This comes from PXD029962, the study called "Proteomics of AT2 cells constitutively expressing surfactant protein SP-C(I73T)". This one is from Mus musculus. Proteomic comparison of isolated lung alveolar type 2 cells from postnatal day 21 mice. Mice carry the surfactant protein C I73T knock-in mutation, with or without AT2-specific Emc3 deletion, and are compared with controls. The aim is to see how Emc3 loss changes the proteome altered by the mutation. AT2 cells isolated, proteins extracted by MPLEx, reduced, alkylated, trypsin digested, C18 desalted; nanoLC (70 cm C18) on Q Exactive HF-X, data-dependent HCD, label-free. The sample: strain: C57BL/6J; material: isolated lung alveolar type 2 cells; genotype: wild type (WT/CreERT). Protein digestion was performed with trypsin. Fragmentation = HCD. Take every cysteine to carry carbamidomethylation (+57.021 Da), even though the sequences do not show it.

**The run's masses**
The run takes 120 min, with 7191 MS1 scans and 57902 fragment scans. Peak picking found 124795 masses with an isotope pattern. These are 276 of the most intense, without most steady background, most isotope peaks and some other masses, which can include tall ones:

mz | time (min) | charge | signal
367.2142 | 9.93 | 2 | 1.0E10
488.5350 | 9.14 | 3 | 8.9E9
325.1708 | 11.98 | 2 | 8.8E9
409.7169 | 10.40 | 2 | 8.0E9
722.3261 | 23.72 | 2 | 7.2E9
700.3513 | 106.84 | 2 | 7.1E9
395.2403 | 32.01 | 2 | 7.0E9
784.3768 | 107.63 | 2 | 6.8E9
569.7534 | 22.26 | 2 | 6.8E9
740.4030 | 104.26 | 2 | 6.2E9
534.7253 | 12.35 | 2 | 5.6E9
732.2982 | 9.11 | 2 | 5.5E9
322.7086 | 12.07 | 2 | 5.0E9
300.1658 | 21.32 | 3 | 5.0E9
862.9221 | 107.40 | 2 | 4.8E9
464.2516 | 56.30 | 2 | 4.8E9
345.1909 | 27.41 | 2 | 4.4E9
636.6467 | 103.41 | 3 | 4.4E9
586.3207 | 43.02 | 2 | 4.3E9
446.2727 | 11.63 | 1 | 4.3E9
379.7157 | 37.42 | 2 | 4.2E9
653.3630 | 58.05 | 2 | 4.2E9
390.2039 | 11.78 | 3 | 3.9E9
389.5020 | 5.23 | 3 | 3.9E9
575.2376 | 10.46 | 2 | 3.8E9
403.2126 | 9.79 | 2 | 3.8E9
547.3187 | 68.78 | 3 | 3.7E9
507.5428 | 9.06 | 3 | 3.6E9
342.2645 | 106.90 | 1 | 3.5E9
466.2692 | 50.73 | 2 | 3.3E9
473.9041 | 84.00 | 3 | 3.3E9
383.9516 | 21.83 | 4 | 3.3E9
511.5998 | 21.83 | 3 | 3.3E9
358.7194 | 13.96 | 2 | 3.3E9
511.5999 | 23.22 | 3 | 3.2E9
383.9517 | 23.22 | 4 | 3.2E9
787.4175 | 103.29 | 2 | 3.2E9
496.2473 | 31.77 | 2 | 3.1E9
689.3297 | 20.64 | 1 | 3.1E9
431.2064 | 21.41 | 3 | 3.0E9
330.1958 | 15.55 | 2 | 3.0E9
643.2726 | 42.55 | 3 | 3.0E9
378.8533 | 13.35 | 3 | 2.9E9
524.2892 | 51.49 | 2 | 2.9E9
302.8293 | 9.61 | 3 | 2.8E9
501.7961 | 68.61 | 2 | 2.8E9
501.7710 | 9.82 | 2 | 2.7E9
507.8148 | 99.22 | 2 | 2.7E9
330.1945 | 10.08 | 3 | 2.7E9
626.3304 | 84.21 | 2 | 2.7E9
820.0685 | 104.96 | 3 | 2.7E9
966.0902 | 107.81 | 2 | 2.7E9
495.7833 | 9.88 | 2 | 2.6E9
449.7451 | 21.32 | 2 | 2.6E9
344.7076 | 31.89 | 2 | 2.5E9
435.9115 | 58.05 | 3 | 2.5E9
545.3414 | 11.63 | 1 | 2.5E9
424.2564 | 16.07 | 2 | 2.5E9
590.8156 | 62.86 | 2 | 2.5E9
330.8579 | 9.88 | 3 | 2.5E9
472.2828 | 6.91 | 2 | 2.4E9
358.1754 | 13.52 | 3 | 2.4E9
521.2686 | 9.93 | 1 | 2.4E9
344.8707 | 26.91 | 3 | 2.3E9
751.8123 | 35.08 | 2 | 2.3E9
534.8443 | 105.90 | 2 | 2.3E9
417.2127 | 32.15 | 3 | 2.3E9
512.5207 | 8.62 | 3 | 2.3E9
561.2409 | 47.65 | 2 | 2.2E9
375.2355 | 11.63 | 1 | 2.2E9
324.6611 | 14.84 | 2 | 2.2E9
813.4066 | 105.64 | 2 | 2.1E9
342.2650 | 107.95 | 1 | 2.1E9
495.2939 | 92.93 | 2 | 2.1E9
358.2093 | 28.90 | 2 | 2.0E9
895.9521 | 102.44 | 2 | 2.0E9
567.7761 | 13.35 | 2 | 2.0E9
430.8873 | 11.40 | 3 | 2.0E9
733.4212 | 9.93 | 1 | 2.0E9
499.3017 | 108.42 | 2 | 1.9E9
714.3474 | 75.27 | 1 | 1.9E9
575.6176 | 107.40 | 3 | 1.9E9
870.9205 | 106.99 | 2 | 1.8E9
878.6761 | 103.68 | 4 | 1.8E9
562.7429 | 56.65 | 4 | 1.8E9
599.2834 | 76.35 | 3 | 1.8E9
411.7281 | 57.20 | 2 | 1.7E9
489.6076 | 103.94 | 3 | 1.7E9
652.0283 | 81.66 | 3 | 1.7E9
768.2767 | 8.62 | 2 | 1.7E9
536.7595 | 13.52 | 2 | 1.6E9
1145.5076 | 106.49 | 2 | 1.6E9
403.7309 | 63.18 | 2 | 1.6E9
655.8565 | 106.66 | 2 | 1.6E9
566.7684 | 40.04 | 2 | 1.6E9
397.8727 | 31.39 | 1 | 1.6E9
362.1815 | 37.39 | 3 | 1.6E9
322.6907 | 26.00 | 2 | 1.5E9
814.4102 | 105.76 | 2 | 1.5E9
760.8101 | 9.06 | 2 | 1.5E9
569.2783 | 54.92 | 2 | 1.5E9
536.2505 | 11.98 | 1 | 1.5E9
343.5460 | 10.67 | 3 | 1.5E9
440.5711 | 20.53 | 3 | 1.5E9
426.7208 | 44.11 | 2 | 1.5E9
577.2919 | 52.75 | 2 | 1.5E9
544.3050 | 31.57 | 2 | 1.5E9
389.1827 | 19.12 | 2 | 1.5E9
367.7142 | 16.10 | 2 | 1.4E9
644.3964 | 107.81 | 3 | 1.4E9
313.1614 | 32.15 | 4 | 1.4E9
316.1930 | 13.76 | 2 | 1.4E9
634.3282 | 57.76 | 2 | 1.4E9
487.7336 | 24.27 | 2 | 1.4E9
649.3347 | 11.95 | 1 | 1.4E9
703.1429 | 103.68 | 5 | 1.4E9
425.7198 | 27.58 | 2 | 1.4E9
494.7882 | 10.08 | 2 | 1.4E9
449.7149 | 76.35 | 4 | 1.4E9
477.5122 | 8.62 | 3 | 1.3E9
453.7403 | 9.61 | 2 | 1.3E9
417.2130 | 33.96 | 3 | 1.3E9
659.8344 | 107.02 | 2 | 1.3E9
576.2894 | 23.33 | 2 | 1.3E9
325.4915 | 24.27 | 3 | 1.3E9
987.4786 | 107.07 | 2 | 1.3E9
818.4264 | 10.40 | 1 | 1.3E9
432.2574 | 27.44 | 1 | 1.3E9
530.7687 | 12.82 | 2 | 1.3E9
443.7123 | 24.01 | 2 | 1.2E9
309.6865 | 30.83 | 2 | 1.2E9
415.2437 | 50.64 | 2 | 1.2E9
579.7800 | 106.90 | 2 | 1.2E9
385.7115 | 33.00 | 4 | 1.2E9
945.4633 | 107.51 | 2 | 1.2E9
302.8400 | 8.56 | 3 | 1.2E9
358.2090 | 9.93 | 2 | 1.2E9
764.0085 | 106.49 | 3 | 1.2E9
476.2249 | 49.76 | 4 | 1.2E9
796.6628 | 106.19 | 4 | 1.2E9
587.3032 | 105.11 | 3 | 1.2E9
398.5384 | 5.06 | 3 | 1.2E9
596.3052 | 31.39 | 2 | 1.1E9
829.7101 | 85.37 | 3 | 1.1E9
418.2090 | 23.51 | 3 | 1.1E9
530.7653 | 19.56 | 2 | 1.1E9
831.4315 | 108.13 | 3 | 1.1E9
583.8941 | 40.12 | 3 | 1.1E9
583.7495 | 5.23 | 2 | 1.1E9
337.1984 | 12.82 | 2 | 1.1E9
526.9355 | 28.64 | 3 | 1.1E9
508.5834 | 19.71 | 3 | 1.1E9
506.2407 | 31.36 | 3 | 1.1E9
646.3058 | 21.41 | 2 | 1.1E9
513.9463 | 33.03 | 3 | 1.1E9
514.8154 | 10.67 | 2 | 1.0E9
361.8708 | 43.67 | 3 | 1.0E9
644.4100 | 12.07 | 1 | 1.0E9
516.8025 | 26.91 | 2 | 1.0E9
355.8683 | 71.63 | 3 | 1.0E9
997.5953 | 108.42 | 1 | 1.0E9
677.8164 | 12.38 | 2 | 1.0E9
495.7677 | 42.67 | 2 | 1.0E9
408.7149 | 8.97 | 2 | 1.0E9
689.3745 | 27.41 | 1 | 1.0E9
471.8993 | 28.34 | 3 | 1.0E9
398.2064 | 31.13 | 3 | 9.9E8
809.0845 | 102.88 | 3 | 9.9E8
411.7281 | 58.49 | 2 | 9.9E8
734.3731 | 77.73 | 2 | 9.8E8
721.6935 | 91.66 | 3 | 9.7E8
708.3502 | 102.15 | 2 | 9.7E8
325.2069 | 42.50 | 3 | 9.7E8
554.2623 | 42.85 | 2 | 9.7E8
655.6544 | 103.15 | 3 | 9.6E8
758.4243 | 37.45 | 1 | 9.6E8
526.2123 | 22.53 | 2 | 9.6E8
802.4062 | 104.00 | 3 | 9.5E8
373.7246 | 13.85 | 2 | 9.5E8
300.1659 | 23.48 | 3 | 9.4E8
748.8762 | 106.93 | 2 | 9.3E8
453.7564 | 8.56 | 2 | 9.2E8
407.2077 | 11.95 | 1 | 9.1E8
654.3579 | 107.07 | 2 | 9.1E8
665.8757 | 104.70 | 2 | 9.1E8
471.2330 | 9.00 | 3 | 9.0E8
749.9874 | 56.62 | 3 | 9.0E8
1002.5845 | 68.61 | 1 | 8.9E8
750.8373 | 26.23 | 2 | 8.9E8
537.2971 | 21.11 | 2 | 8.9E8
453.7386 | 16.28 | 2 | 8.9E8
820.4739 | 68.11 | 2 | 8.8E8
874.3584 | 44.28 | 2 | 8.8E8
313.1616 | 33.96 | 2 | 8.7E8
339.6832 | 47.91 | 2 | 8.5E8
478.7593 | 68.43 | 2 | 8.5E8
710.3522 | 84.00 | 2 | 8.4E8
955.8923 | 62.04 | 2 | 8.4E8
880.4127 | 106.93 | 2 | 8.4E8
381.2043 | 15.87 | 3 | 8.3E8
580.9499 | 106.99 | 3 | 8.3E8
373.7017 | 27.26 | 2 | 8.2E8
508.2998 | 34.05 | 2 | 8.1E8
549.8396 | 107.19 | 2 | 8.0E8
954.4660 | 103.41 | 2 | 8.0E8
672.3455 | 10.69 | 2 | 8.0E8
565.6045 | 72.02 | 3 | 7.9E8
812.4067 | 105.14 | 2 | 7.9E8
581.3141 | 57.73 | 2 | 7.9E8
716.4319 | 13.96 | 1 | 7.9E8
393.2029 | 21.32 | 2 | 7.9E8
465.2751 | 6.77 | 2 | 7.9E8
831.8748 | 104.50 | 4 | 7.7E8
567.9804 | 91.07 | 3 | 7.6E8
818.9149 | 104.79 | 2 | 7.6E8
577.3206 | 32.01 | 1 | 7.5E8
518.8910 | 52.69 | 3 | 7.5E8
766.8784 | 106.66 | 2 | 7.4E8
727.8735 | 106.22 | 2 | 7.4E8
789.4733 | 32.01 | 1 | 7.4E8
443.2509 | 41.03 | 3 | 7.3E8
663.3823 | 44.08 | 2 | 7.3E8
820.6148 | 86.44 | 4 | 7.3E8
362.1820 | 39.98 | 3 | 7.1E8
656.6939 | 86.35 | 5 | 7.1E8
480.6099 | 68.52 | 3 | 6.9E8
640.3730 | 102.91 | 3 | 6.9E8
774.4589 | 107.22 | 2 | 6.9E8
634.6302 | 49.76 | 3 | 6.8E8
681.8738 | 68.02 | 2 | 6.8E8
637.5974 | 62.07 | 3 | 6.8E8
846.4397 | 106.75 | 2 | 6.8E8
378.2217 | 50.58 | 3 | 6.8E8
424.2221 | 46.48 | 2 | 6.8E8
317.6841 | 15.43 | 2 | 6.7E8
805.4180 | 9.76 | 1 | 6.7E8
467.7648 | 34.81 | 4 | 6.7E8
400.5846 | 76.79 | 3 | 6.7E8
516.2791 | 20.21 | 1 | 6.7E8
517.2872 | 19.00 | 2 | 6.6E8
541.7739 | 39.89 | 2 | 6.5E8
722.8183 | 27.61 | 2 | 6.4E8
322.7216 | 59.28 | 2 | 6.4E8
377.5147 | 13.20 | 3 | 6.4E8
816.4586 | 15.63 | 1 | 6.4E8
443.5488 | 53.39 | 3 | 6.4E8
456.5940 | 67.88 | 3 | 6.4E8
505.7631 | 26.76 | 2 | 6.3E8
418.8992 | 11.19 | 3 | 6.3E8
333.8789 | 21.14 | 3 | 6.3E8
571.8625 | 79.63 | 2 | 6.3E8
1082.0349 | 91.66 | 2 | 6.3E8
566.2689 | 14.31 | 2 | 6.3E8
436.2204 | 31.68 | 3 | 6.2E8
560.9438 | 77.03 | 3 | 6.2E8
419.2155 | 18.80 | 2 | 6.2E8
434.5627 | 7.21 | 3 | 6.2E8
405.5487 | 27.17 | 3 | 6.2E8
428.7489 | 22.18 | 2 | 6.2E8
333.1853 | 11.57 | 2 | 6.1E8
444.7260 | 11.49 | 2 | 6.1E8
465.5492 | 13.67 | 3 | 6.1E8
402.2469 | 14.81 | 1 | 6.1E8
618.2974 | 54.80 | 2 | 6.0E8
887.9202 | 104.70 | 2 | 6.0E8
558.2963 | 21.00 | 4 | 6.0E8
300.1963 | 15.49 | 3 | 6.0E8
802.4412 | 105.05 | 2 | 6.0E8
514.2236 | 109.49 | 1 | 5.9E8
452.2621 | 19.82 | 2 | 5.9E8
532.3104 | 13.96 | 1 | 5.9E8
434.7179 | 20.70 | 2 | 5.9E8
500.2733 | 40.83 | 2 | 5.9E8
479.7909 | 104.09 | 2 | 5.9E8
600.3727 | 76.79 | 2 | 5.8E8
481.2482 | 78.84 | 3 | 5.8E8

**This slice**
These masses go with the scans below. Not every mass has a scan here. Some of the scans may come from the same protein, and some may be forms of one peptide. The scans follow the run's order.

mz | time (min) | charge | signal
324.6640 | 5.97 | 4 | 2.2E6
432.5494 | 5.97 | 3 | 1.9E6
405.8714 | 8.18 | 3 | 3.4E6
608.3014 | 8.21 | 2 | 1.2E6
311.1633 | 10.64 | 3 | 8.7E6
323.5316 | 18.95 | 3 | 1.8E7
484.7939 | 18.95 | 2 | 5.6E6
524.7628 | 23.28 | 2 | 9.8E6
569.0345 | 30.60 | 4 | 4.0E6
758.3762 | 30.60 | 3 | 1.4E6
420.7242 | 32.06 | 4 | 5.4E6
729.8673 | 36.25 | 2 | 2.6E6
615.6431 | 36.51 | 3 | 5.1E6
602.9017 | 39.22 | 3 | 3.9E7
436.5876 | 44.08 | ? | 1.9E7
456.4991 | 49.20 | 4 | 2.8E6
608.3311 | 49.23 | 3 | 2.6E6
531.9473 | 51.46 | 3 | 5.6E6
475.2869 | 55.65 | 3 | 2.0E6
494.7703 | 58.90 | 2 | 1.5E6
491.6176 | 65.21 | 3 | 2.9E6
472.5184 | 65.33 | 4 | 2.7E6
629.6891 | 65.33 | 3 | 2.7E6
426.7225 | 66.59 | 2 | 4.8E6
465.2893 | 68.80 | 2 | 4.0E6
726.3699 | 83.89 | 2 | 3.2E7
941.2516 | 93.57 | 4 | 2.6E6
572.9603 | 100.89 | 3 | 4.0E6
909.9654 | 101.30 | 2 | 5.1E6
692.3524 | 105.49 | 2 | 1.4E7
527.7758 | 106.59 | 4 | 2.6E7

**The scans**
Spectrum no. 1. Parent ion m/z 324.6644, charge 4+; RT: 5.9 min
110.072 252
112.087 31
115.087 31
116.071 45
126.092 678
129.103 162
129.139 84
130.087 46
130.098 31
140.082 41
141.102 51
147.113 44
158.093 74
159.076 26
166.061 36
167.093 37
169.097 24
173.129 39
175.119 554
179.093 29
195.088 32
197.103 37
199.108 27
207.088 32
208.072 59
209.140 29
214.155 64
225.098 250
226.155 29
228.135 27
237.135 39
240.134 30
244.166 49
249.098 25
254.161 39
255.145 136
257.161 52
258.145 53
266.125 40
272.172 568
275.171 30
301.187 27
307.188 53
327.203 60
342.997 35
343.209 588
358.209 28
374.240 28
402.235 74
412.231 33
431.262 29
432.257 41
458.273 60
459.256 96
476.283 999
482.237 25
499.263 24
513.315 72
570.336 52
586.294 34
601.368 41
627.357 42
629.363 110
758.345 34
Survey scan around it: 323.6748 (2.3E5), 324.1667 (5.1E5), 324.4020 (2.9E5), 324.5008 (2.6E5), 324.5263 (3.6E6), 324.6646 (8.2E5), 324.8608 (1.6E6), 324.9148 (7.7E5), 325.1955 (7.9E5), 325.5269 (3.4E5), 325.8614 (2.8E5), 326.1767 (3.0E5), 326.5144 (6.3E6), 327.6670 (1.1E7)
Sequence: LSHVTGDSSHQK 90%
From: Centrosomal protein of 135 kDa (Cep135, Q6P5D4)
Explained peaks: 110.072 (imm H); 129.103 (y1-H2O); 130.087 (y1-NH3); 147.113 (y1); 167.093 (y4+++); 173.129 (a2); 257.161 (y2-H2O); 258.145 (y2-NH3); 275.171 (y2); 412.231 (y3); 482.237 (y4-NH3); 499.263 (y4); 586.294 (y5); 758.345 (y7)

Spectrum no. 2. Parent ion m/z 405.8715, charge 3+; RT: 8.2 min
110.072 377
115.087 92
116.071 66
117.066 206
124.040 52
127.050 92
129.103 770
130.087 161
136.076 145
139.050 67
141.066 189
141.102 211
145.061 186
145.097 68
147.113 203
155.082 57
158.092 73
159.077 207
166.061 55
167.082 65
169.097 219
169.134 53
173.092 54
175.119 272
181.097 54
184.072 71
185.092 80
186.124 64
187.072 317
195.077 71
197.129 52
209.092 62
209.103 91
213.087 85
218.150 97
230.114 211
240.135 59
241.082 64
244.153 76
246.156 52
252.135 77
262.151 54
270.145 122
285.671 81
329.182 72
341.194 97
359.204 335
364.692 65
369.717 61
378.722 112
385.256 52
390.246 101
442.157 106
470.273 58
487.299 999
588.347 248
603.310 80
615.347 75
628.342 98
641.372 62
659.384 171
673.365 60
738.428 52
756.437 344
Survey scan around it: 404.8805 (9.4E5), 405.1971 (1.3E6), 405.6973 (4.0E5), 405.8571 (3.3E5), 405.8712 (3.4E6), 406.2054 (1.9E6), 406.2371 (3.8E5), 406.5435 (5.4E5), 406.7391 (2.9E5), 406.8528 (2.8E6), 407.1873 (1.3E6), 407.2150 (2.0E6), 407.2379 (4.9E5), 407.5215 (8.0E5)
Sequence: GSGEEPATPSRK 99%
From: Ran GTPase-activating protein 1 (Rangap1, P46061)
Explained peaks: 117.066 (a2); 127.050 (b2-H2O); 129.103 (y1-H2O); 130.087 (y1-NH3); 145.061 (b2); 147.113 (y1); 184.072 (b3-H2O); 244.153 (y4++); 252.135 (int. PAT-H2O); 270.145 (int. PAT); 285.671 (y5-H2O++); 341.194 (int. PSR); 369.717 (y7-H2O++); 378.722 (y7++); 390.246 (y3); 442.157 (b5-H2O); 470.273 (y4-NH3); 487.299 (y4); 588.347 (y5); 641.372 (y6-H2O); 659.384 (y6); 738.428 (y7-H2O); 756.437 (y7)

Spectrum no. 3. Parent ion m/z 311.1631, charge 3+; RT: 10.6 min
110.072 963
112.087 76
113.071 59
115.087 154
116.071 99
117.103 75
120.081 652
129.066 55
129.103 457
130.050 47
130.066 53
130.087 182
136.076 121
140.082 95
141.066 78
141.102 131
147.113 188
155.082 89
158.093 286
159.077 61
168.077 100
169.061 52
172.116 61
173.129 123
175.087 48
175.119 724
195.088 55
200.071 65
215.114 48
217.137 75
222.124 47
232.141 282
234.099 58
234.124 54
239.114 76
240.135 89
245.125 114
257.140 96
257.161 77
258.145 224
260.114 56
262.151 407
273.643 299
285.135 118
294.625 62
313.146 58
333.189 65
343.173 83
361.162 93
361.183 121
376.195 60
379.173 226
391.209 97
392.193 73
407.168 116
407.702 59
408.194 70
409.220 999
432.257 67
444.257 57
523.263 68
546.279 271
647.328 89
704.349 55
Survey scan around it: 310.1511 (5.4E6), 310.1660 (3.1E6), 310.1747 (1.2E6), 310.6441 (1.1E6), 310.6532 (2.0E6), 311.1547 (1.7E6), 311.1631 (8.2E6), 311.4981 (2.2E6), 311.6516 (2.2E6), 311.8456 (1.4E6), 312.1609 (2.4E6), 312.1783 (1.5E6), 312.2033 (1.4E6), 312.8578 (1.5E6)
Sequence: VQGTHFSR 99%
From: Nuclear protein MDM1 (Mdm1, Q9D067)
Explained peaks: 110.072 (imm H); 112.087 (imm R-NH3); 120.081 (imm F); 141.066 (int. GT-H2O); 158.093 (y1-NH3); 159.077 (int. GT); 175.119 (y1); 239.114 (int. TH); 245.125 (y2-NH3); 257.140 (int. HF-CO); 257.161 (a3); 262.151 (y2); 273.643 (y4++); 285.135 (int. HF); 391.209 (y3-H2O); 392.193 (y3-NH3); 407.702 (y7-H2O++); 408.194 (y7-NH3++); 409.220 (y3); 523.263 (b5); 546.279 (y4); 647.328 (y5); 704.349 (y6)

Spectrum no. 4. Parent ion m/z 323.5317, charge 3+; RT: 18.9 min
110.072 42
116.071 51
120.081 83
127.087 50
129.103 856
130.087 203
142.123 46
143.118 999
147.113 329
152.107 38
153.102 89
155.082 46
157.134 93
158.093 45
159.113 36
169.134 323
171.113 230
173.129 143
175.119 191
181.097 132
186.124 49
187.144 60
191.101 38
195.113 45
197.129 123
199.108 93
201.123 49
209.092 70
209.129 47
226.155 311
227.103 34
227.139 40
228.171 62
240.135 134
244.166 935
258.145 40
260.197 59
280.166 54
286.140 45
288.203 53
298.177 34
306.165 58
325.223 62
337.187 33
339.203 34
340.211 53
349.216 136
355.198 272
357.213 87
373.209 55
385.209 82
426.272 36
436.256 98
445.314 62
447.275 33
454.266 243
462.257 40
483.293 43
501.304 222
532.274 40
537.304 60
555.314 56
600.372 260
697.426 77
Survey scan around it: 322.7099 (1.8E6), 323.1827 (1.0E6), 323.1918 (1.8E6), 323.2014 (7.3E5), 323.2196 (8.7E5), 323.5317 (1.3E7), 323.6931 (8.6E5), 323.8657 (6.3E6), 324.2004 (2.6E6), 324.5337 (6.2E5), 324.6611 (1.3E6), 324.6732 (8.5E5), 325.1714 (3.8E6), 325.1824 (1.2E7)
Sequence: GLTPVKEPK 99%
From: Nuclear protein MDM1 (Mdm1, Q9D067)
Explained peaks: 129.103 (y1-H2O); 130.087 (y1-NH3); 143.118 (a2); 147.113 (y1); 153.102 (b2-H2O); 169.134 (int. PV-CO); 171.113 (b2); 181.097 (int. TP-H2O); 197.129 (int. PV); 199.108 (int. TP); 209.092 (int. EP-H2O); 226.155 (y2-H2O); 227.103 (int. EP); 227.139 (y2-NH3); 228.171 (int. VK); 240.135 (int. KE-H2O); 244.166 (y2); 258.145 (int. KE); 280.166 (int. TPV-H2O); 298.177 (int. TPV); 325.223 (int. PVK); 339.203 (int. VKE-H2O); 340.211 (y6-H2O++); 349.216 (y6++); 355.198 (y3-H2O); 357.213 (int. VKE); 373.209 (y3); 426.272 (int. TPVK); 447.275 (y8-H2O++); 454.266 (int. PVKE); 483.293 (y4-H2O); 501.304 (y4); 600.372 (y5); 697.426 (y6)

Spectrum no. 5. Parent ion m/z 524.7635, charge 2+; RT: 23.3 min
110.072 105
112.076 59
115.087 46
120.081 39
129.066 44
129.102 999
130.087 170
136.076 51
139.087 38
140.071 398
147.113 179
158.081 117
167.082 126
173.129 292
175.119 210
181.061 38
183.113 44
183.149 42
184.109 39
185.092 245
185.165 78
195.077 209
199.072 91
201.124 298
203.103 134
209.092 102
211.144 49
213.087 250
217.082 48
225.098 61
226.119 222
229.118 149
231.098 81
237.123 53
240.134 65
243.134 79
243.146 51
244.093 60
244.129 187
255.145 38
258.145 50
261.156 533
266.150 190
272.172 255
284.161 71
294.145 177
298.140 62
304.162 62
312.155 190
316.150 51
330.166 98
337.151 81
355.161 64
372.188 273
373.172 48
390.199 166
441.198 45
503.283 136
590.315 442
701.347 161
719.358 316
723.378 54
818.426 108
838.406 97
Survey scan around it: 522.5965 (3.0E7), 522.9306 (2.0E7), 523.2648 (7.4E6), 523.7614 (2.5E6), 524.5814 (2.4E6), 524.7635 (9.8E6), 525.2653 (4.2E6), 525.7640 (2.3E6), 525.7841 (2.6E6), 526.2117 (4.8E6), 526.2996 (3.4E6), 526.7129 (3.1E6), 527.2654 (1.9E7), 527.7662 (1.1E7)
Sequence: ETVESLENK 99%
From: Centrosomal protein of 135 kDa (Cep135, Q6P5D4)
Explained peaks: 129.102 (y1-H2O); 130.087 (y1-NH3); 147.113 (y1); 203.103 (a2); 213.087 (b2-H2O); 231.098 (b2); 243.146 (y2-H2O); 244.129 (y2-NH3); 261.156 (y2); 298.140 (int. VES-H2O); 312.155 (b3-H2O); 316.150 (int. VES); 330.166 (b3); 372.188 (y3-H2O); 373.172 (y3-NH3); 390.199 (y3); 441.198 (b4-H2O); 503.283 (y4); 590.315 (y5); 701.347 (y6-H2O); 719.358 (y6); 818.426 (y7)

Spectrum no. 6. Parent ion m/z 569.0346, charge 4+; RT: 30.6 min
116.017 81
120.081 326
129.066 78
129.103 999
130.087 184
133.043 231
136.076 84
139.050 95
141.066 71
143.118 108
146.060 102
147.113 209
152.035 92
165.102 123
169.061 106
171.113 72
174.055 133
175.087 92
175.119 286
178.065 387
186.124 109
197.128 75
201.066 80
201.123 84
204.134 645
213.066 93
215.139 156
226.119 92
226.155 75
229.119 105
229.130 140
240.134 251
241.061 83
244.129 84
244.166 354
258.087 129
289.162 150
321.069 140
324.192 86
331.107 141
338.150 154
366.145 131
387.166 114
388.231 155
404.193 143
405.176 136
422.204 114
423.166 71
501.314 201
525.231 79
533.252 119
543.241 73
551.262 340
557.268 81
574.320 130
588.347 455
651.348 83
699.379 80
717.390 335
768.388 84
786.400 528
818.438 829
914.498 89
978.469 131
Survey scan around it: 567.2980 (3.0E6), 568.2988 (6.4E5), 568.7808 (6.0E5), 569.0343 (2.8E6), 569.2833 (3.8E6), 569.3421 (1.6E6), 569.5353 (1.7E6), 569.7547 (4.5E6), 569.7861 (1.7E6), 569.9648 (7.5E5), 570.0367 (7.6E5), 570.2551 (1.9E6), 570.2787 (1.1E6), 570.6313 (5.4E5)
Sequence: GQDKQTCAVELEKPDTQTPK 90%
From: Nuclear protein MDM1 (Mdm1, Q9D067)
Explained peaks: 129.103 (y1-H2O); 130.087 (y1-NH3); 133.043 (imm C(cam)); 147.113 (y1); 169.061 (b2-NH3); 226.155 (y2-H2O); 244.166 (y2); 557.268 (b5); 574.320 (y5); 768.388 (y7-H2O); 786.400 (y7); 914.498 (y8)
Another precursor seems to contribute: CCTESLVNR [z=2] - 175.119 (y1); 289.162 (y2); 321.069 (b2); 388.231 (y3); 501.314 (y4); 588.347 (y5); 717.390 (y6); 818.438 (y7); 978.469 (y8)

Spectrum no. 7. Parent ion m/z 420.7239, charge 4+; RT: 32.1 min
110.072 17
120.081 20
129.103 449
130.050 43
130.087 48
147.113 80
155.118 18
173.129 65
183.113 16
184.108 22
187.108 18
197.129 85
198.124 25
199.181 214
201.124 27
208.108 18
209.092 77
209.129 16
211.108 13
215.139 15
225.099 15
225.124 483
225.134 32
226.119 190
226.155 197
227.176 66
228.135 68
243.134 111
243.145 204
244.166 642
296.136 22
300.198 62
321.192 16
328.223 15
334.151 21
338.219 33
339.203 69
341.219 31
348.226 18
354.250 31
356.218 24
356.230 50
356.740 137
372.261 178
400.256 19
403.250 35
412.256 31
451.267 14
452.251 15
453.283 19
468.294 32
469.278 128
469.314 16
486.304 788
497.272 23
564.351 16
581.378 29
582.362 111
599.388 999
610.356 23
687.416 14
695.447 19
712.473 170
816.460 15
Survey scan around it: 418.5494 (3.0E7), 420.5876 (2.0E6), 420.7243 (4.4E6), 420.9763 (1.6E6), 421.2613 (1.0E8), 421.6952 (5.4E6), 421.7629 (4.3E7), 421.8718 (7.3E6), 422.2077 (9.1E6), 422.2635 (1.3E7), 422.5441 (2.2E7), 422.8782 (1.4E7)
Sequence: SHAPVSADVELRPSSK 90%
From: Nuclear protein MDM1 (Mdm1, Q9D067)
Explained peaks: 110.072 (imm H); 129.103 (y1-H2O); 130.087 (y1-NH3); 147.113 (y1); 225.099 (b2); 296.136 (b3); 687.416 (y6); 816.460 (y7)

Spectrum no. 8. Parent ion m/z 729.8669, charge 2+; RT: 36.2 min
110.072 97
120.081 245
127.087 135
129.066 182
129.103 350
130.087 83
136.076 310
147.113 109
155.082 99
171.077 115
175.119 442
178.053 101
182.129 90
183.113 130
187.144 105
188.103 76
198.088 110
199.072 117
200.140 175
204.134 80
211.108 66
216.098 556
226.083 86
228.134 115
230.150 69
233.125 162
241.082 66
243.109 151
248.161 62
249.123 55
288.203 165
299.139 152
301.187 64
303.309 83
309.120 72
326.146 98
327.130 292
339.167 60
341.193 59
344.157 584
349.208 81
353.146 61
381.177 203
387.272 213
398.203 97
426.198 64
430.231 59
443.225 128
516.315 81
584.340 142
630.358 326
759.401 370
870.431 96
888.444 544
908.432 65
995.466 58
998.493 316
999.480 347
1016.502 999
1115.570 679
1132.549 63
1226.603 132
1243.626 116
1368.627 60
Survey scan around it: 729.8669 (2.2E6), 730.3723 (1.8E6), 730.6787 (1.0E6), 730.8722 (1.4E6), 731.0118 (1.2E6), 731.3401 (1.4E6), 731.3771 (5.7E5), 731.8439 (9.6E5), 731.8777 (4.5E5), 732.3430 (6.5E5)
Sequence: TNQVQEENEVLR 99%
From: WD repeat-containing protein 91 (Wdr91, Q7TMQ7)
Explained peaks: 175.119 (y1); 188.103 (a2); 198.088 (b2-H2O); 199.072 (b2-NH3); 200.140 (int. QV-CO); 216.098 (b2); 228.134 (int. QV); 243.109 (int. NQ); 288.203 (y2); 326.146 (b3-H2O); 327.130 (b3-NH3); 344.157 (b3); 387.272 (y3); 426.198 (b4-NH3); 443.225 (b4); 516.315 (y4); 630.358 (y5); 759.401 (y6); 870.431 (y7-H2O); 888.444 (y7); 998.493 (y8-H2O); 999.480 (y8-NH3); 1016.502 (y8); 1115.570 (y9); 1226.603 (y10-NH3); 1243.626 (y10)

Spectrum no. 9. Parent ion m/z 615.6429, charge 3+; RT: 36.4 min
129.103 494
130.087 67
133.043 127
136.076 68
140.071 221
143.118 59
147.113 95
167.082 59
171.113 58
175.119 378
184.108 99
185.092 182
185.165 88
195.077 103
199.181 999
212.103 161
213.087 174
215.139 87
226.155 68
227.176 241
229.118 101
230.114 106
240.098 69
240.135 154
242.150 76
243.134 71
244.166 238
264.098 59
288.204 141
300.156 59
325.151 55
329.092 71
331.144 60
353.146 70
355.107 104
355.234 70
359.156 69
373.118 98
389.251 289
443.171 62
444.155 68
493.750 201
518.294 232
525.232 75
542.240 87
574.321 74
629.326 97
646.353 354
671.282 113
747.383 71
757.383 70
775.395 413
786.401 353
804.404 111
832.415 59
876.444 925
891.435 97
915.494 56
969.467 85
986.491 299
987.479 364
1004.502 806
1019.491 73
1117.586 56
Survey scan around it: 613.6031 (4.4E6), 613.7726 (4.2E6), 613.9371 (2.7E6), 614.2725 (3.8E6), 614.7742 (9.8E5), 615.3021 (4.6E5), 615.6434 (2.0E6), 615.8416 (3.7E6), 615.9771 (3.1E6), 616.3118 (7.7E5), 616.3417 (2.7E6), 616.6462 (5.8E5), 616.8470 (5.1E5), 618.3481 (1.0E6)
Relative to scan 6, the neutral mass is about 428.20 Da lighter. The peaks in common include scan 6's y1, y2, y5 and y7.
Sequence: QTCAVELEKPDTQTPK 90%
From: Nuclear protein MDM1 (Mdm1, Q9D067)
Explained peaks: 129.103 (y1-H2O); 130.087 (y1-NH3); 133.043 (imm C(cam)); 147.113 (y1); 212.103 (b2-H2O); 213.087 (b2-NH3); 226.155 (y2-H2O); 230.114 (b2); 244.166 (y2); 373.118 (b3-NH3); 443.171 (b4-H2O); 444.155 (b4-NH3); 542.240 (b5-H2O); 574.321 (y5); 671.282 (b6-H2O); 786.401 (y7)

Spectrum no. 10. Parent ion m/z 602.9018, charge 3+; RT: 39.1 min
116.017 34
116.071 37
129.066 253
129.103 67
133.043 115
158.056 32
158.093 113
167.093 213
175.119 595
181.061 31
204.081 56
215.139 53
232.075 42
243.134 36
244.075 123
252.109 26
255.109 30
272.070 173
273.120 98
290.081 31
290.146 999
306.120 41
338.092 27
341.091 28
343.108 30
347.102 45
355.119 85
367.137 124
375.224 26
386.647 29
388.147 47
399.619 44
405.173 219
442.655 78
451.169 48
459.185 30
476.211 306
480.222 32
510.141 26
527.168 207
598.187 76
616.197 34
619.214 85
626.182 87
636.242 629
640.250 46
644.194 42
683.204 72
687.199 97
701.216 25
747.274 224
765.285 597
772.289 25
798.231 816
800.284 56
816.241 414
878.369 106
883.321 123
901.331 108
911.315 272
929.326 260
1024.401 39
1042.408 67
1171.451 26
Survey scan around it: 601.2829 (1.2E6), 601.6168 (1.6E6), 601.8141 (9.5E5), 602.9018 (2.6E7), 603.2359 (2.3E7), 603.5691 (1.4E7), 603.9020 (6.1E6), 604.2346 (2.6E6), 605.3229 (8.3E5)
Sequence: no peptide assigned

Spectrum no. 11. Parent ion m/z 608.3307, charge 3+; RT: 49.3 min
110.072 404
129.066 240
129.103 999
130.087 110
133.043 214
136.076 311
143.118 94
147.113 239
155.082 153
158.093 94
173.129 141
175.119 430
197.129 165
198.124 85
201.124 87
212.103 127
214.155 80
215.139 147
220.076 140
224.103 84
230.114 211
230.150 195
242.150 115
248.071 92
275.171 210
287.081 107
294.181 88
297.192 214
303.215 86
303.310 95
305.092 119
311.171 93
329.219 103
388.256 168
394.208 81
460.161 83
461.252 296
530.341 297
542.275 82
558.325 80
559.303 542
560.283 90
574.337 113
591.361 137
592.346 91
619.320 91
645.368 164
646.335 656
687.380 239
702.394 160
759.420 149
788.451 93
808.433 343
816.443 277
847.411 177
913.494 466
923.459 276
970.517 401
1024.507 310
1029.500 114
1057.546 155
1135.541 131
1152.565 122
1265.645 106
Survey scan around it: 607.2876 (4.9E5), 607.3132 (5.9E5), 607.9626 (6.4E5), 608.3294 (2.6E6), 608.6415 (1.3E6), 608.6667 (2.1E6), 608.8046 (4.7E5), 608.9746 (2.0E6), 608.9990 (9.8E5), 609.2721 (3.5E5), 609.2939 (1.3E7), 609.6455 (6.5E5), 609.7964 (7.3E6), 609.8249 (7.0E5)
Sequence: TKVTQLQTDYDNLKR 99%
From: Centrosomal protein of 135 kDa (Cep135, Q6P5D4)
Explained peaks: 136.076 (imm Y); 158.093 (y1-NH3); 175.119 (y1); 230.150 (b2); 303.215 (y2); 329.219 (b3); 530.341 (y4); 558.325 (b5); 645.368 (y5); 808.433 (y6); 923.459 (y7); 1024.507 (y8); 1135.541 (y9-NH3); 1152.565 (y9); 1265.645 (y10)
Another precursor seems to contribute: CSGPGLSPGMVR [z=2] - 248.071 (b2); 305.092 (b3); 559.303 (y5); 646.335 (y6); 759.420 (y7); 816.443 (y8); 913.494 (y9); 970.517 (y10); 1057.546 (y11)

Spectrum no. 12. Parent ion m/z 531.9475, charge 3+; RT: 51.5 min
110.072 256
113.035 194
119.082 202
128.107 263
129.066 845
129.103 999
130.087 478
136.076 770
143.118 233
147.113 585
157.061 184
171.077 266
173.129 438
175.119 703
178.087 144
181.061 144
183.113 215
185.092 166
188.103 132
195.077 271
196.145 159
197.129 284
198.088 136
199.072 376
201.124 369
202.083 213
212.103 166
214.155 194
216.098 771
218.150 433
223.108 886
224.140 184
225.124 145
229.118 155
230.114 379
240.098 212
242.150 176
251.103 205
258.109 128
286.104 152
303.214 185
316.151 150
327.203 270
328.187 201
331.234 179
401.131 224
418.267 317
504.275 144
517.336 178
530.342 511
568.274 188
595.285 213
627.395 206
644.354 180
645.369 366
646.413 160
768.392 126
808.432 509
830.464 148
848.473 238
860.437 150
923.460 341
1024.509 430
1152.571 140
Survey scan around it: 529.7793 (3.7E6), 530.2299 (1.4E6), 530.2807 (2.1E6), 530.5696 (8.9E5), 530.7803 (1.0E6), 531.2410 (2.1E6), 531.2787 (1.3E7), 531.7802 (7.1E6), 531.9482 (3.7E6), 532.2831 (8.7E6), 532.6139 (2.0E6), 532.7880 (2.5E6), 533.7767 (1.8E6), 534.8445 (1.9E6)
Against scan 11, the neutral mass is about 229.15 Da lighter. Recurring here: that scan's y1, y2, y4, y5, y6, y7, y8 and y9.
Sequence: VTQLQTDYDNLKR 99%
From: Centrosomal protein of 135 kDa (Cep135, Q6P5D4)
Explained peaks: 136.076 (imm Y); 173.129 (a2); 175.119 (y1); 183.113 (b2-H2O); 201.124 (b2); 303.214 (y2); 530.342 (y4); 568.274 (y9-NH3++); 645.369 (y5); 768.392 (b7-H2O); 808.432 (y6); 923.460 (y7); 1024.509 (y8); 1152.571 (y9)

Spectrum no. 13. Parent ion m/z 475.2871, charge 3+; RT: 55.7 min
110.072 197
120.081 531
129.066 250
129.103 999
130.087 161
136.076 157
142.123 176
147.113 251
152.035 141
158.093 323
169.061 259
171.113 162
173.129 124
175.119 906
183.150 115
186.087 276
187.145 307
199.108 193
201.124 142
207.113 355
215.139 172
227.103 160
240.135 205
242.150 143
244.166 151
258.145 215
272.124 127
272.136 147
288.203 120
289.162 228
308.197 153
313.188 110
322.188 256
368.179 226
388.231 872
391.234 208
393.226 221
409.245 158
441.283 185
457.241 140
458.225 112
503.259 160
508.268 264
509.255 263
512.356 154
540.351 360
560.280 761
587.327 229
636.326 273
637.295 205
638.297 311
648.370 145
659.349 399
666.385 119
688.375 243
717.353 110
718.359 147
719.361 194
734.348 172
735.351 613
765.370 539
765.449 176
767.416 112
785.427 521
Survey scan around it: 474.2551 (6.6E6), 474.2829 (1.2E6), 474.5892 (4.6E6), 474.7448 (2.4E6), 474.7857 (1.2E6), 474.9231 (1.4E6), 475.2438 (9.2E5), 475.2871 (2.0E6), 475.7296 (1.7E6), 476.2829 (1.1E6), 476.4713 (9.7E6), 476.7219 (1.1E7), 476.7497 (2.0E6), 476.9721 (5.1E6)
Sequence: KAGLAVVPTNNALR 99%
From: Nuclear protein MDM1 (Mdm1, Q9D067)
Explained peaks: 158.093 (y1-NH3); 175.119 (y1); 240.135 (b3-NH3); 288.203 (y2); 441.283 (b5); 512.356 (a6); 540.351 (b6); 587.327 (y5); 648.370 (y13++); 688.375 (y6); 767.416 (y7-H2O); 785.427 (y7)
Another precursor seems to contribute: EKPPITVVGDVGGR [z=3] - 258.145 (b2); 289.162 (y3); 388.231 (y4); 503.259 (y5); 560.280 (y6); 659.349 (y7); 666.385 (b6); 765.449 (b7)

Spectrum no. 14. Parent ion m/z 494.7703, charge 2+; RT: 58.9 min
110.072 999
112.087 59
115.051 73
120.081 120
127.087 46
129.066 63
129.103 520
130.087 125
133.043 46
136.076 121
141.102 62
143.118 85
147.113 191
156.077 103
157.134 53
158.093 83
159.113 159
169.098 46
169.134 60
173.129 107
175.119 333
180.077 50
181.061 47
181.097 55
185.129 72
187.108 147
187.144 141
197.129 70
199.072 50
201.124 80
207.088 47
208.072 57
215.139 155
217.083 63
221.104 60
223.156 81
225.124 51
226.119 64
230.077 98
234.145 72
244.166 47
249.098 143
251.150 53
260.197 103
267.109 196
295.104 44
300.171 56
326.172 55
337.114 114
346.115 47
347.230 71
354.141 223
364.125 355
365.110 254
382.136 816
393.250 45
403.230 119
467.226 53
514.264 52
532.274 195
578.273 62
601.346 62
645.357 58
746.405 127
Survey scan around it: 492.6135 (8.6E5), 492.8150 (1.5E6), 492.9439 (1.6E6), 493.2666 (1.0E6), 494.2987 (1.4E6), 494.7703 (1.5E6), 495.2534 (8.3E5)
Sequence: ELTLEVER 90%
From: Centrosomal protein of 135 kDa (Cep135, Q6P5D4)
Explained peaks: 112.087 (imm R-NH3); 158.093 (y1-NH3); 175.119 (y1); 215.139 (a2); 225.124 (b2-H2O); 326.172 (b3-H2O); 403.230 (y3); 514.264 (y4-H2O); 532.274 (y4); 645.357 (y5); 746.405 (y6)

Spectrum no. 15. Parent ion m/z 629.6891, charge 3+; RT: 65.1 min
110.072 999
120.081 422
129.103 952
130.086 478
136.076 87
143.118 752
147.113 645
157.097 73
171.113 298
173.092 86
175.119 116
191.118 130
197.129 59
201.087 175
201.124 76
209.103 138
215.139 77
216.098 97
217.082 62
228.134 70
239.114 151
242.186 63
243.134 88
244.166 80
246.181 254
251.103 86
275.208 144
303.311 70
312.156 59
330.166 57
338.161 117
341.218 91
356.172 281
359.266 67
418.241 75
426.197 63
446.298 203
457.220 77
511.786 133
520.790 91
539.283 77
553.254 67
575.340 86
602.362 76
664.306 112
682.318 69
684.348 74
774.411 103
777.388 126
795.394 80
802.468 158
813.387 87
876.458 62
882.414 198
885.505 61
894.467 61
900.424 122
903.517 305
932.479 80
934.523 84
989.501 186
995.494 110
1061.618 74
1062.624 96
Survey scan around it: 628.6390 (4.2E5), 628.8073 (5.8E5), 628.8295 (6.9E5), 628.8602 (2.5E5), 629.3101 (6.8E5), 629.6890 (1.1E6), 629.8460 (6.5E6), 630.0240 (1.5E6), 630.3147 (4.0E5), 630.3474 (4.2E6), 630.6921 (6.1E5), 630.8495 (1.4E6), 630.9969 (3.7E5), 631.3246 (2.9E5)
Sequence: AVAELENVKSESELLKK 90%
From: Centrosomal protein of 135 kDa (Cep135, Q6P5D4)
Explained peaks: 129.103 (y1-H2O); 130.086 (y1-NH3); 143.118 (a2); 147.113 (y1); 171.113 (b2); 275.208 (y2); 312.156 (int. SEL-H2O); 330.166 (int. SEL); 1061.618 (y9); 1062.624 (y9 13C)

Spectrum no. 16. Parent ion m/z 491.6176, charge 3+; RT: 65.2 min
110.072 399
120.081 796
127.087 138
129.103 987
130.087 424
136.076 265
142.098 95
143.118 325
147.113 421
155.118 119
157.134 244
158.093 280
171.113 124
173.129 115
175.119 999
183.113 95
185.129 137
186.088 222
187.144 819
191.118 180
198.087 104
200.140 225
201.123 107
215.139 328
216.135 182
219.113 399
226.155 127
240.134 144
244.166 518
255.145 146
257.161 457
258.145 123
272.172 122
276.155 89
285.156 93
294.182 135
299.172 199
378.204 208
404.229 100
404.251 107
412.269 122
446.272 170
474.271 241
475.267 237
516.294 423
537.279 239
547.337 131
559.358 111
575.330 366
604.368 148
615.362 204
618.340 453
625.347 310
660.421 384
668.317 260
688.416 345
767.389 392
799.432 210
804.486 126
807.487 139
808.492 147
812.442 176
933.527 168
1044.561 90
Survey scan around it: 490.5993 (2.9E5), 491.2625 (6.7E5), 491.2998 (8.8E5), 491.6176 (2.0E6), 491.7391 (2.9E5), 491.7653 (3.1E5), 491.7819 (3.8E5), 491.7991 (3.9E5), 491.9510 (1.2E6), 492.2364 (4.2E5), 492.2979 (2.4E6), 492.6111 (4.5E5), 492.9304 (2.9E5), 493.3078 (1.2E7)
Sequence: IANLQESLLSKEK 90%
From: Centrosomal protein of 135 kDa (Cep135, Q6P5D4)
Explained peaks: 129.103 (y1-H2O); 130.087 (y1-NH3); 147.113 (y1); 157.134 (a2); 185.129 (b2); 258.145 (y2-H2O); 276.155 (y2); 299.172 (b3); 404.251 (y3); 604.368 (y5); 804.486 (y7); 933.527 (y8); 1044.561 (y9-NH3)

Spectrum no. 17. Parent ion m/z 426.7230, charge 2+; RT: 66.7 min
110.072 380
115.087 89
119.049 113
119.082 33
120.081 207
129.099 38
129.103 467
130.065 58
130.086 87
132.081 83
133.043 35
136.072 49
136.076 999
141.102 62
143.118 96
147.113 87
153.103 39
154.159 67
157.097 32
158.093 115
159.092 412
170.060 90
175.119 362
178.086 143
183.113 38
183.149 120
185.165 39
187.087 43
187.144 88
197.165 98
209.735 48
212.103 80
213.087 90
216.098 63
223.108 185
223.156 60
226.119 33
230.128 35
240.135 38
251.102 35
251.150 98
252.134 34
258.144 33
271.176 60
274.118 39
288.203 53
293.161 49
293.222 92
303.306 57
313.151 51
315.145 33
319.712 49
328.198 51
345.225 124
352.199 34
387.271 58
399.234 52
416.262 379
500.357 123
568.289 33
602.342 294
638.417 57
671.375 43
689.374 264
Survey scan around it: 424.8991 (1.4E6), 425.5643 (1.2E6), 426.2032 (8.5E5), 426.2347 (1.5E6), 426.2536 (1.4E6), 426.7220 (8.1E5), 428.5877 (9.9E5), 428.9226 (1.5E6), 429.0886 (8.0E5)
Sequence: YSWAGLR 99%
From: Nuclear protein MDM1 (Mdm1, Q9D067)
Explained peaks: 136.076 (imm Y); 158.093 (y1-NH3); 159.092 (imm W); 175.119 (y1); 223.108 (a2); 251.102 (b2); 271.176 (y2-NH3); 274.118 (int. SW); 288.203 (y2); 293.161 (y5-NH3++); 315.145 (int. WAG); 328.198 (y3-NH3); 345.225 (y3); 399.234 (y4-NH3); 416.262 (y4); 602.342 (y5); 689.374 (y6)

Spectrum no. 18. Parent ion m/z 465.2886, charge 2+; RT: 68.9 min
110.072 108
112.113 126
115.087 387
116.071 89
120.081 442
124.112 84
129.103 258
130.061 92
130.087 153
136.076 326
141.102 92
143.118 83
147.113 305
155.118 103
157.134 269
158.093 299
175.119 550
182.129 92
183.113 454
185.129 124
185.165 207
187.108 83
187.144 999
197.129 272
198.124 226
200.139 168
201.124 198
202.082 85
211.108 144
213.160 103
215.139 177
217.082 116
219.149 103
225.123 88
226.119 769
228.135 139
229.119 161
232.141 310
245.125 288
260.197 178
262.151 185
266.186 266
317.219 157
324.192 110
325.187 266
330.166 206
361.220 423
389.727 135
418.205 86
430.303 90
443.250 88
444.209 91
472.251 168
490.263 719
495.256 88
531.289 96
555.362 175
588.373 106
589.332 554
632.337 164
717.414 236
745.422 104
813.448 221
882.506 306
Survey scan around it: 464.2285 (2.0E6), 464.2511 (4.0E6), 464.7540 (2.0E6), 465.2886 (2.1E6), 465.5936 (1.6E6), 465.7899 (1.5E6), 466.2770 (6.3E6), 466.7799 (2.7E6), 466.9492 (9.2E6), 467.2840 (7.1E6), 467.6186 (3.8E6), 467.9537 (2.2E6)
Sequence: LNSELLLK 90%
From: Centrosomal protein of 135 kDa (Cep135, Q6P5D4)
Explained peaks: 129.103 (y1-H2O); 130.087 (y1-NH3); 147.113 (y1); 200.139 (a2); 211.108 (b2-NH3); 228.135 (b2); 260.197 (y2); 444.209 (b4)
Another precursor seems to contribute: TLEASLGLK [z=2] - 215.139 (b2); 317.219 (y3); 430.303 (y4); 588.373 (y6); 717.414 (y7)

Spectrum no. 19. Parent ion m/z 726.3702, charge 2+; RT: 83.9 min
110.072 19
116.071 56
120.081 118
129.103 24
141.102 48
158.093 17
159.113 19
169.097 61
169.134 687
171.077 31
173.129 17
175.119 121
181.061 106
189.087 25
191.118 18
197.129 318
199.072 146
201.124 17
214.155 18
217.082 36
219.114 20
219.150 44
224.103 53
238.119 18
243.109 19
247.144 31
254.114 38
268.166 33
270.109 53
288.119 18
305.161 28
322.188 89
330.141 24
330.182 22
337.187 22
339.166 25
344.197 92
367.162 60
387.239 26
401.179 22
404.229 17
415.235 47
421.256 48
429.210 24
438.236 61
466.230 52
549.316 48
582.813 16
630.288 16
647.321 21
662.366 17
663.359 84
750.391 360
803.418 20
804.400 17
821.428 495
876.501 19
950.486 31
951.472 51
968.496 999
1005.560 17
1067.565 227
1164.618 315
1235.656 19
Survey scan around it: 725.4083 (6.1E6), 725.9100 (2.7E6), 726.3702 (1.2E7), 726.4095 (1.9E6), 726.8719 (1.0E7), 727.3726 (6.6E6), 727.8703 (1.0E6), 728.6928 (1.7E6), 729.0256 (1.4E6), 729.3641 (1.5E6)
Sequence: ESAPVFASNQVFR 99%
From: Nuclear protein MDM1 (Mdm1, Q9D067)
Explained peaks: 120.081 (imm F); 141.102 (int. AP-CO); 158.093 (y1-NH3); 169.097 (int. AP); 169.134 (int. PV-CO); 175.119 (y1); 189.087 (a2); 191.118 (int. FA-CO); 197.129 (int. PV); 199.072 (b2-H2O); 217.082 (b2); 219.114 (int. FA); 219.150 (int. VF-CO); 243.109 (int. NQ); 247.144 (int. VF); 268.166 (int. APV); 270.109 (b3-H2O); 288.119 (b3); 305.161 (y2-NH3); 322.188 (y2); 330.141 (int. SNQ); 344.197 (int. PVF); 367.162 (b4-H2O); 401.179 (int. ASNQ); 404.229 (y3-NH3); 415.235 (int. APVF); 421.256 (y3); 429.210 (int. SNQV); 466.230 (b5-H2O); 549.316 (y4); 582.813 (y10++); 663.359 (y5); 750.391 (y6); 803.418 (y7-H2O); 804.400 (y7-NH3); 821.428 (y7); 950.486 (y8-H2O); 951.472 (y8-NH3); 968.496 (y8); 1067.565 (y9); 1164.618 (y10); 1235.656 (y11)

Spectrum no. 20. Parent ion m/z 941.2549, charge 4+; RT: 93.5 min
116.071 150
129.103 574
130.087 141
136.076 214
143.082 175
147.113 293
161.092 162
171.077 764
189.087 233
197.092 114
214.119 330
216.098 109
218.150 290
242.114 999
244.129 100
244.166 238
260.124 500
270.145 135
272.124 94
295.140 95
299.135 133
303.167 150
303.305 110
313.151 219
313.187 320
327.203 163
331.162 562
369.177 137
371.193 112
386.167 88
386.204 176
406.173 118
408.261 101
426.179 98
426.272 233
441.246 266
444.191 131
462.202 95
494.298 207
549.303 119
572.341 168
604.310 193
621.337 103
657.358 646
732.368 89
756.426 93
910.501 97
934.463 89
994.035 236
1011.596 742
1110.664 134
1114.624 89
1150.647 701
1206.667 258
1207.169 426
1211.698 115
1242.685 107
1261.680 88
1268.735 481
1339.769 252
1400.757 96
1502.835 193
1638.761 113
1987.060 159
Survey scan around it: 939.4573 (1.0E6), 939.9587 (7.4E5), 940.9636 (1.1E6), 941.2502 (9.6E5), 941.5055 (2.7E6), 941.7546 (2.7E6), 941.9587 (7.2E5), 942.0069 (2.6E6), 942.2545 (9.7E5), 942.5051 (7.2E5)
Sequence: STAAMTSTVLTNTAPSKLPSNSVYAGTVPSRVPASVAK 90%
From: Mitochondrial antiviral-signaling protein (Mavs, Q8VCF0)
Explained peaks: 129.103 (y1-H2O); 130.087 (y1-NH3); 136.076 (imm Y); 143.082 (int. AA); 147.113 (y1); 161.092 (a2); 171.077 (b2-H2O); 189.087 (b2); 216.098 (int. TN); 218.150 (y2); 242.114 (b3-H2O); 244.129 (int. TAA); 260.124 (b3); 270.145 (int. TAP); 299.135 (int. PSN); 303.167 (a4); 313.151 (b4-H2O); 313.187 (int. PSK); 327.203 (y7-H2O++); 331.162 (b4); 386.167 (int. PSNS); 426.272 (int. PSKL); 444.191 (b5-H2O); 462.202 (b5); 572.341 (y6); 994.035 (y20++); 1011.596 (y10); 1110.664 (y11); 1114.624 (y22++); 1206.667 (y24++); 1207.169 (y24++ 13C); 1268.735 (y13); 1339.769 (y14); 1502.835 (y15); 1987.060 (y20)

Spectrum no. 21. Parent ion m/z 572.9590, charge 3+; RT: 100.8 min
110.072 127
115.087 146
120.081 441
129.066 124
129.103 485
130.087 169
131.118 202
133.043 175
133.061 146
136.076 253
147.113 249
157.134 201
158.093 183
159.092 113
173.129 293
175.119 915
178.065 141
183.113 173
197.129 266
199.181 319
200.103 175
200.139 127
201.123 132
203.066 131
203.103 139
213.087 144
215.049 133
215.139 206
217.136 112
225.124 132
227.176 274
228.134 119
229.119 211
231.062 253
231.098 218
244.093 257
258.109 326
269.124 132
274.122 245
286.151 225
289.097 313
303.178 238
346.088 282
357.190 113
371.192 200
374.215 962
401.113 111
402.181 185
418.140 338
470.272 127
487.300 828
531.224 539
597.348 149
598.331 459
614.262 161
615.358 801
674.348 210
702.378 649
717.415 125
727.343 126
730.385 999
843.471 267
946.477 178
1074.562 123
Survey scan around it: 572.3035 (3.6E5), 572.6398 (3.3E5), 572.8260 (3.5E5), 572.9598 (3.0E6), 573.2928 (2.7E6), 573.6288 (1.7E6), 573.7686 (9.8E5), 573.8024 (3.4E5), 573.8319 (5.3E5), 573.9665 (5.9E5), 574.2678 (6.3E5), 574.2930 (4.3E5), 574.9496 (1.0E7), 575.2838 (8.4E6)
Sequence: LCQELTEIDQLAQR 99%
From: Centrosomal protein of 135 kDa (Cep135, Q6P5D4)
Explained peaks: 133.043 (imm C(cam)); 158.093 (y1-NH3); 175.119 (y1); 197.129 (int. LT-H2O); 200.103 (int. AQ); 201.123 (int. ID-CO); 203.103 (int. TE-CO); 213.087 (int. TE-H2O); 215.139 (int. LT); 229.119 (int. ID); 231.098 (int. TE); 244.093 (int. DQ); 258.109 (int. QE); 274.122 (b2); 286.151 (y2-NH3); 289.097 (int. CQ); 303.178 (y2); 357.190 (y3-NH3); 371.192 (int. QEL); 374.215 (y3); 402.181 (b3); 418.140 (int. CQE); 470.272 (y4-NH3); 487.300 (y4); 531.224 (b4); 598.331 (y5-NH3); 615.358 (y5); 727.343 (b6-H2O); 730.385 (y6); 843.471 (y7)

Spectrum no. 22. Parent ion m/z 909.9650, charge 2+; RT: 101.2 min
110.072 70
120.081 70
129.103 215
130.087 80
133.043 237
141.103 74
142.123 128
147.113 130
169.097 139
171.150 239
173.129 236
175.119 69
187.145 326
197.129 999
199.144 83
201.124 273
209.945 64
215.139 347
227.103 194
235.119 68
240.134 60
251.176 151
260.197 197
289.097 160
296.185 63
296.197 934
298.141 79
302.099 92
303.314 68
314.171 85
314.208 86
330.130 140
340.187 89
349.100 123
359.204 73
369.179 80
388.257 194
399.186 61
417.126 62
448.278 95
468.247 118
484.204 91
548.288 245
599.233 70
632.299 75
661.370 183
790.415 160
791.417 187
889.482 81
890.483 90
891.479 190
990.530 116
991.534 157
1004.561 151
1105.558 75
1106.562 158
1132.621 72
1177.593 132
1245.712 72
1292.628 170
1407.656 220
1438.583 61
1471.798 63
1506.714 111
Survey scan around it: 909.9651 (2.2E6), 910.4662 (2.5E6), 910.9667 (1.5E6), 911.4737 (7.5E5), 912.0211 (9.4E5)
Sequence: ITVVDDADTVELCGALK 99%
From: Glycerol-3-phosphate dehydrogenase 1-like protein (Gpd1l, Q3ULJ0)
Explained peaks: 129.103 (y1-H2O); 130.087 (y1-NH3); 133.043 (imm C(cam)); 147.113 (y1); 171.150 (int. VV-CO); 173.129 (int. TV-CO); 187.145 (a2); 197.129 (b2-H2O); 199.144 (int. VV); 201.124 (int. TV); 215.139 (b2); 260.197 (y2); 289.097 (int. CGA); 296.197 (b3-H2O); 302.099 (int. DDA); 314.171 (int. VVD); 314.208 (b3); 330.130 (int. VDD); 388.257 (y4); 417.126 (int. DDAD); 548.288 (y5); 661.370 (y6); 790.415 (y7); 889.482 (y8); 890.483 (y8 13C); 990.530 (y9); 1105.558 (y10)

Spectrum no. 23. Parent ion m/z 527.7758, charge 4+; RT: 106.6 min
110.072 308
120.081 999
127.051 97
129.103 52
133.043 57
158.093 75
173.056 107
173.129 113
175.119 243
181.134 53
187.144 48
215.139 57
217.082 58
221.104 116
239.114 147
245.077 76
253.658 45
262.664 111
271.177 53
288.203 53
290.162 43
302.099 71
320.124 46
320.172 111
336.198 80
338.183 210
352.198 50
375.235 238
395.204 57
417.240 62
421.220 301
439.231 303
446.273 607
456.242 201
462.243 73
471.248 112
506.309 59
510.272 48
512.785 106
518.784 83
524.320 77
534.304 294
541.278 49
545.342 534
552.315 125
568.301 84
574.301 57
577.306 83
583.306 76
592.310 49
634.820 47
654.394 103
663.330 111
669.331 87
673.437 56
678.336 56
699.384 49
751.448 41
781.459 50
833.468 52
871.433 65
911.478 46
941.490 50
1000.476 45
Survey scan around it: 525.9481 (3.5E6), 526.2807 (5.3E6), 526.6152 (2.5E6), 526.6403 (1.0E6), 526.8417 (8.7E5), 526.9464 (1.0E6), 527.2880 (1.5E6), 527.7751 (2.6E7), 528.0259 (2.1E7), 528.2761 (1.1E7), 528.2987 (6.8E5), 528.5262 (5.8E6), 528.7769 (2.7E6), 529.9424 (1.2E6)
Sequence: unidentified

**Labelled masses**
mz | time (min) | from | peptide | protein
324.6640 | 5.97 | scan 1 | LSHVTGDSSHQK | Cep135
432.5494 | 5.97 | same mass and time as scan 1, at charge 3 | LSHVTGDSSHQK | Cep135
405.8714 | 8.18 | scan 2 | GSGEEPATPSRK | Rangap1
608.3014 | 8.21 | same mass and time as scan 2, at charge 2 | GSGEEPATPSRK | Rangap1
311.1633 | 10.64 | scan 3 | VQGTHFSR | Mdm1
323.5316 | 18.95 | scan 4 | GLTPVKEPK | Mdm1
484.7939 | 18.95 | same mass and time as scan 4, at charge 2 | GLTPVKEPK | Mdm1
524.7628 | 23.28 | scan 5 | ETVESLENK | Cep135
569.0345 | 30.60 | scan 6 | GQDKQTCAVELEKPDTQTPK | Mdm1
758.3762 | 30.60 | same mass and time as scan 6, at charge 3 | GQDKQTCAVELEKPDTQTPK | Mdm1
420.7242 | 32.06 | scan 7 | SHAPVSADVELRPSSK | Mdm1
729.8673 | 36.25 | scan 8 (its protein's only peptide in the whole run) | TNQVQEENEVLR | Wdr91 (rests on one peptide)
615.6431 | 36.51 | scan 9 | QTCAVELEKPDTQTPK | Mdm1
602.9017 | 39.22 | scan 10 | not assigned | -
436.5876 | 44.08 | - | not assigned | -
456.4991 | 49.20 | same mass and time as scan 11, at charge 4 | TKVTQLQTDYDNLKR | Cep135
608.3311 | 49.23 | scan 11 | TKVTQLQTDYDNLKR | Cep135
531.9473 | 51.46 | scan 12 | VTQLQTDYDNLKR | Cep135
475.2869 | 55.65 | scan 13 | KAGLAVVPTNNALR | Mdm1
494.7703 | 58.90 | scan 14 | ELTLEVER | Cep135
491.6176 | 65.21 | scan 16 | IANLQESLLSKEK | Cep135
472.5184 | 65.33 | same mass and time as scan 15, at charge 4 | AVAELENVKSESELLKK | Cep135
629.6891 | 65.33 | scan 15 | AVAELENVKSESELLKK | Cep135
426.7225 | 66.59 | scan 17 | YSWAGLR | Mdm1
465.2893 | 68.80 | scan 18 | LNSELLLK | Cep135
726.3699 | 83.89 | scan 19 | ESAPVFASNQVFR | Mdm1
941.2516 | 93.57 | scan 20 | STAAMTSTVLTNTAPSKLPSNSVYAGTVPSRVPASVAK | Mavs
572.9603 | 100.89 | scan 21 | LCQELTEIDQLAQR | Cep135
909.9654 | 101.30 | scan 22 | ITVVDDADTVELCGALK | Gpd1l
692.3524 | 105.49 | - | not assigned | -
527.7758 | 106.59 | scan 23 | not assigned | -

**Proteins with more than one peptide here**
- Scans 1, 5, 11, 12, 14, 15, 16, 18 and 21: 9 peptides of Centrosomal protein of 135 kDa (Cep135, Q6P5D4). These scans cover residues 315-328, 382-389, 419-426, 636-644, 652-663, 750-762, 1005-1021 and 1084-1098 of its 1140 residues.
- Scans 3, 4, 6, 7, 9, 13, 17 and 19: 8 peptides of Nuclear protein MDM1 (Mdm1, Q9D067). These scans cover residues 34-40, 145-160, 178-191, 206-218, 244-252, 351-358 and 470-489 of its 708 residues.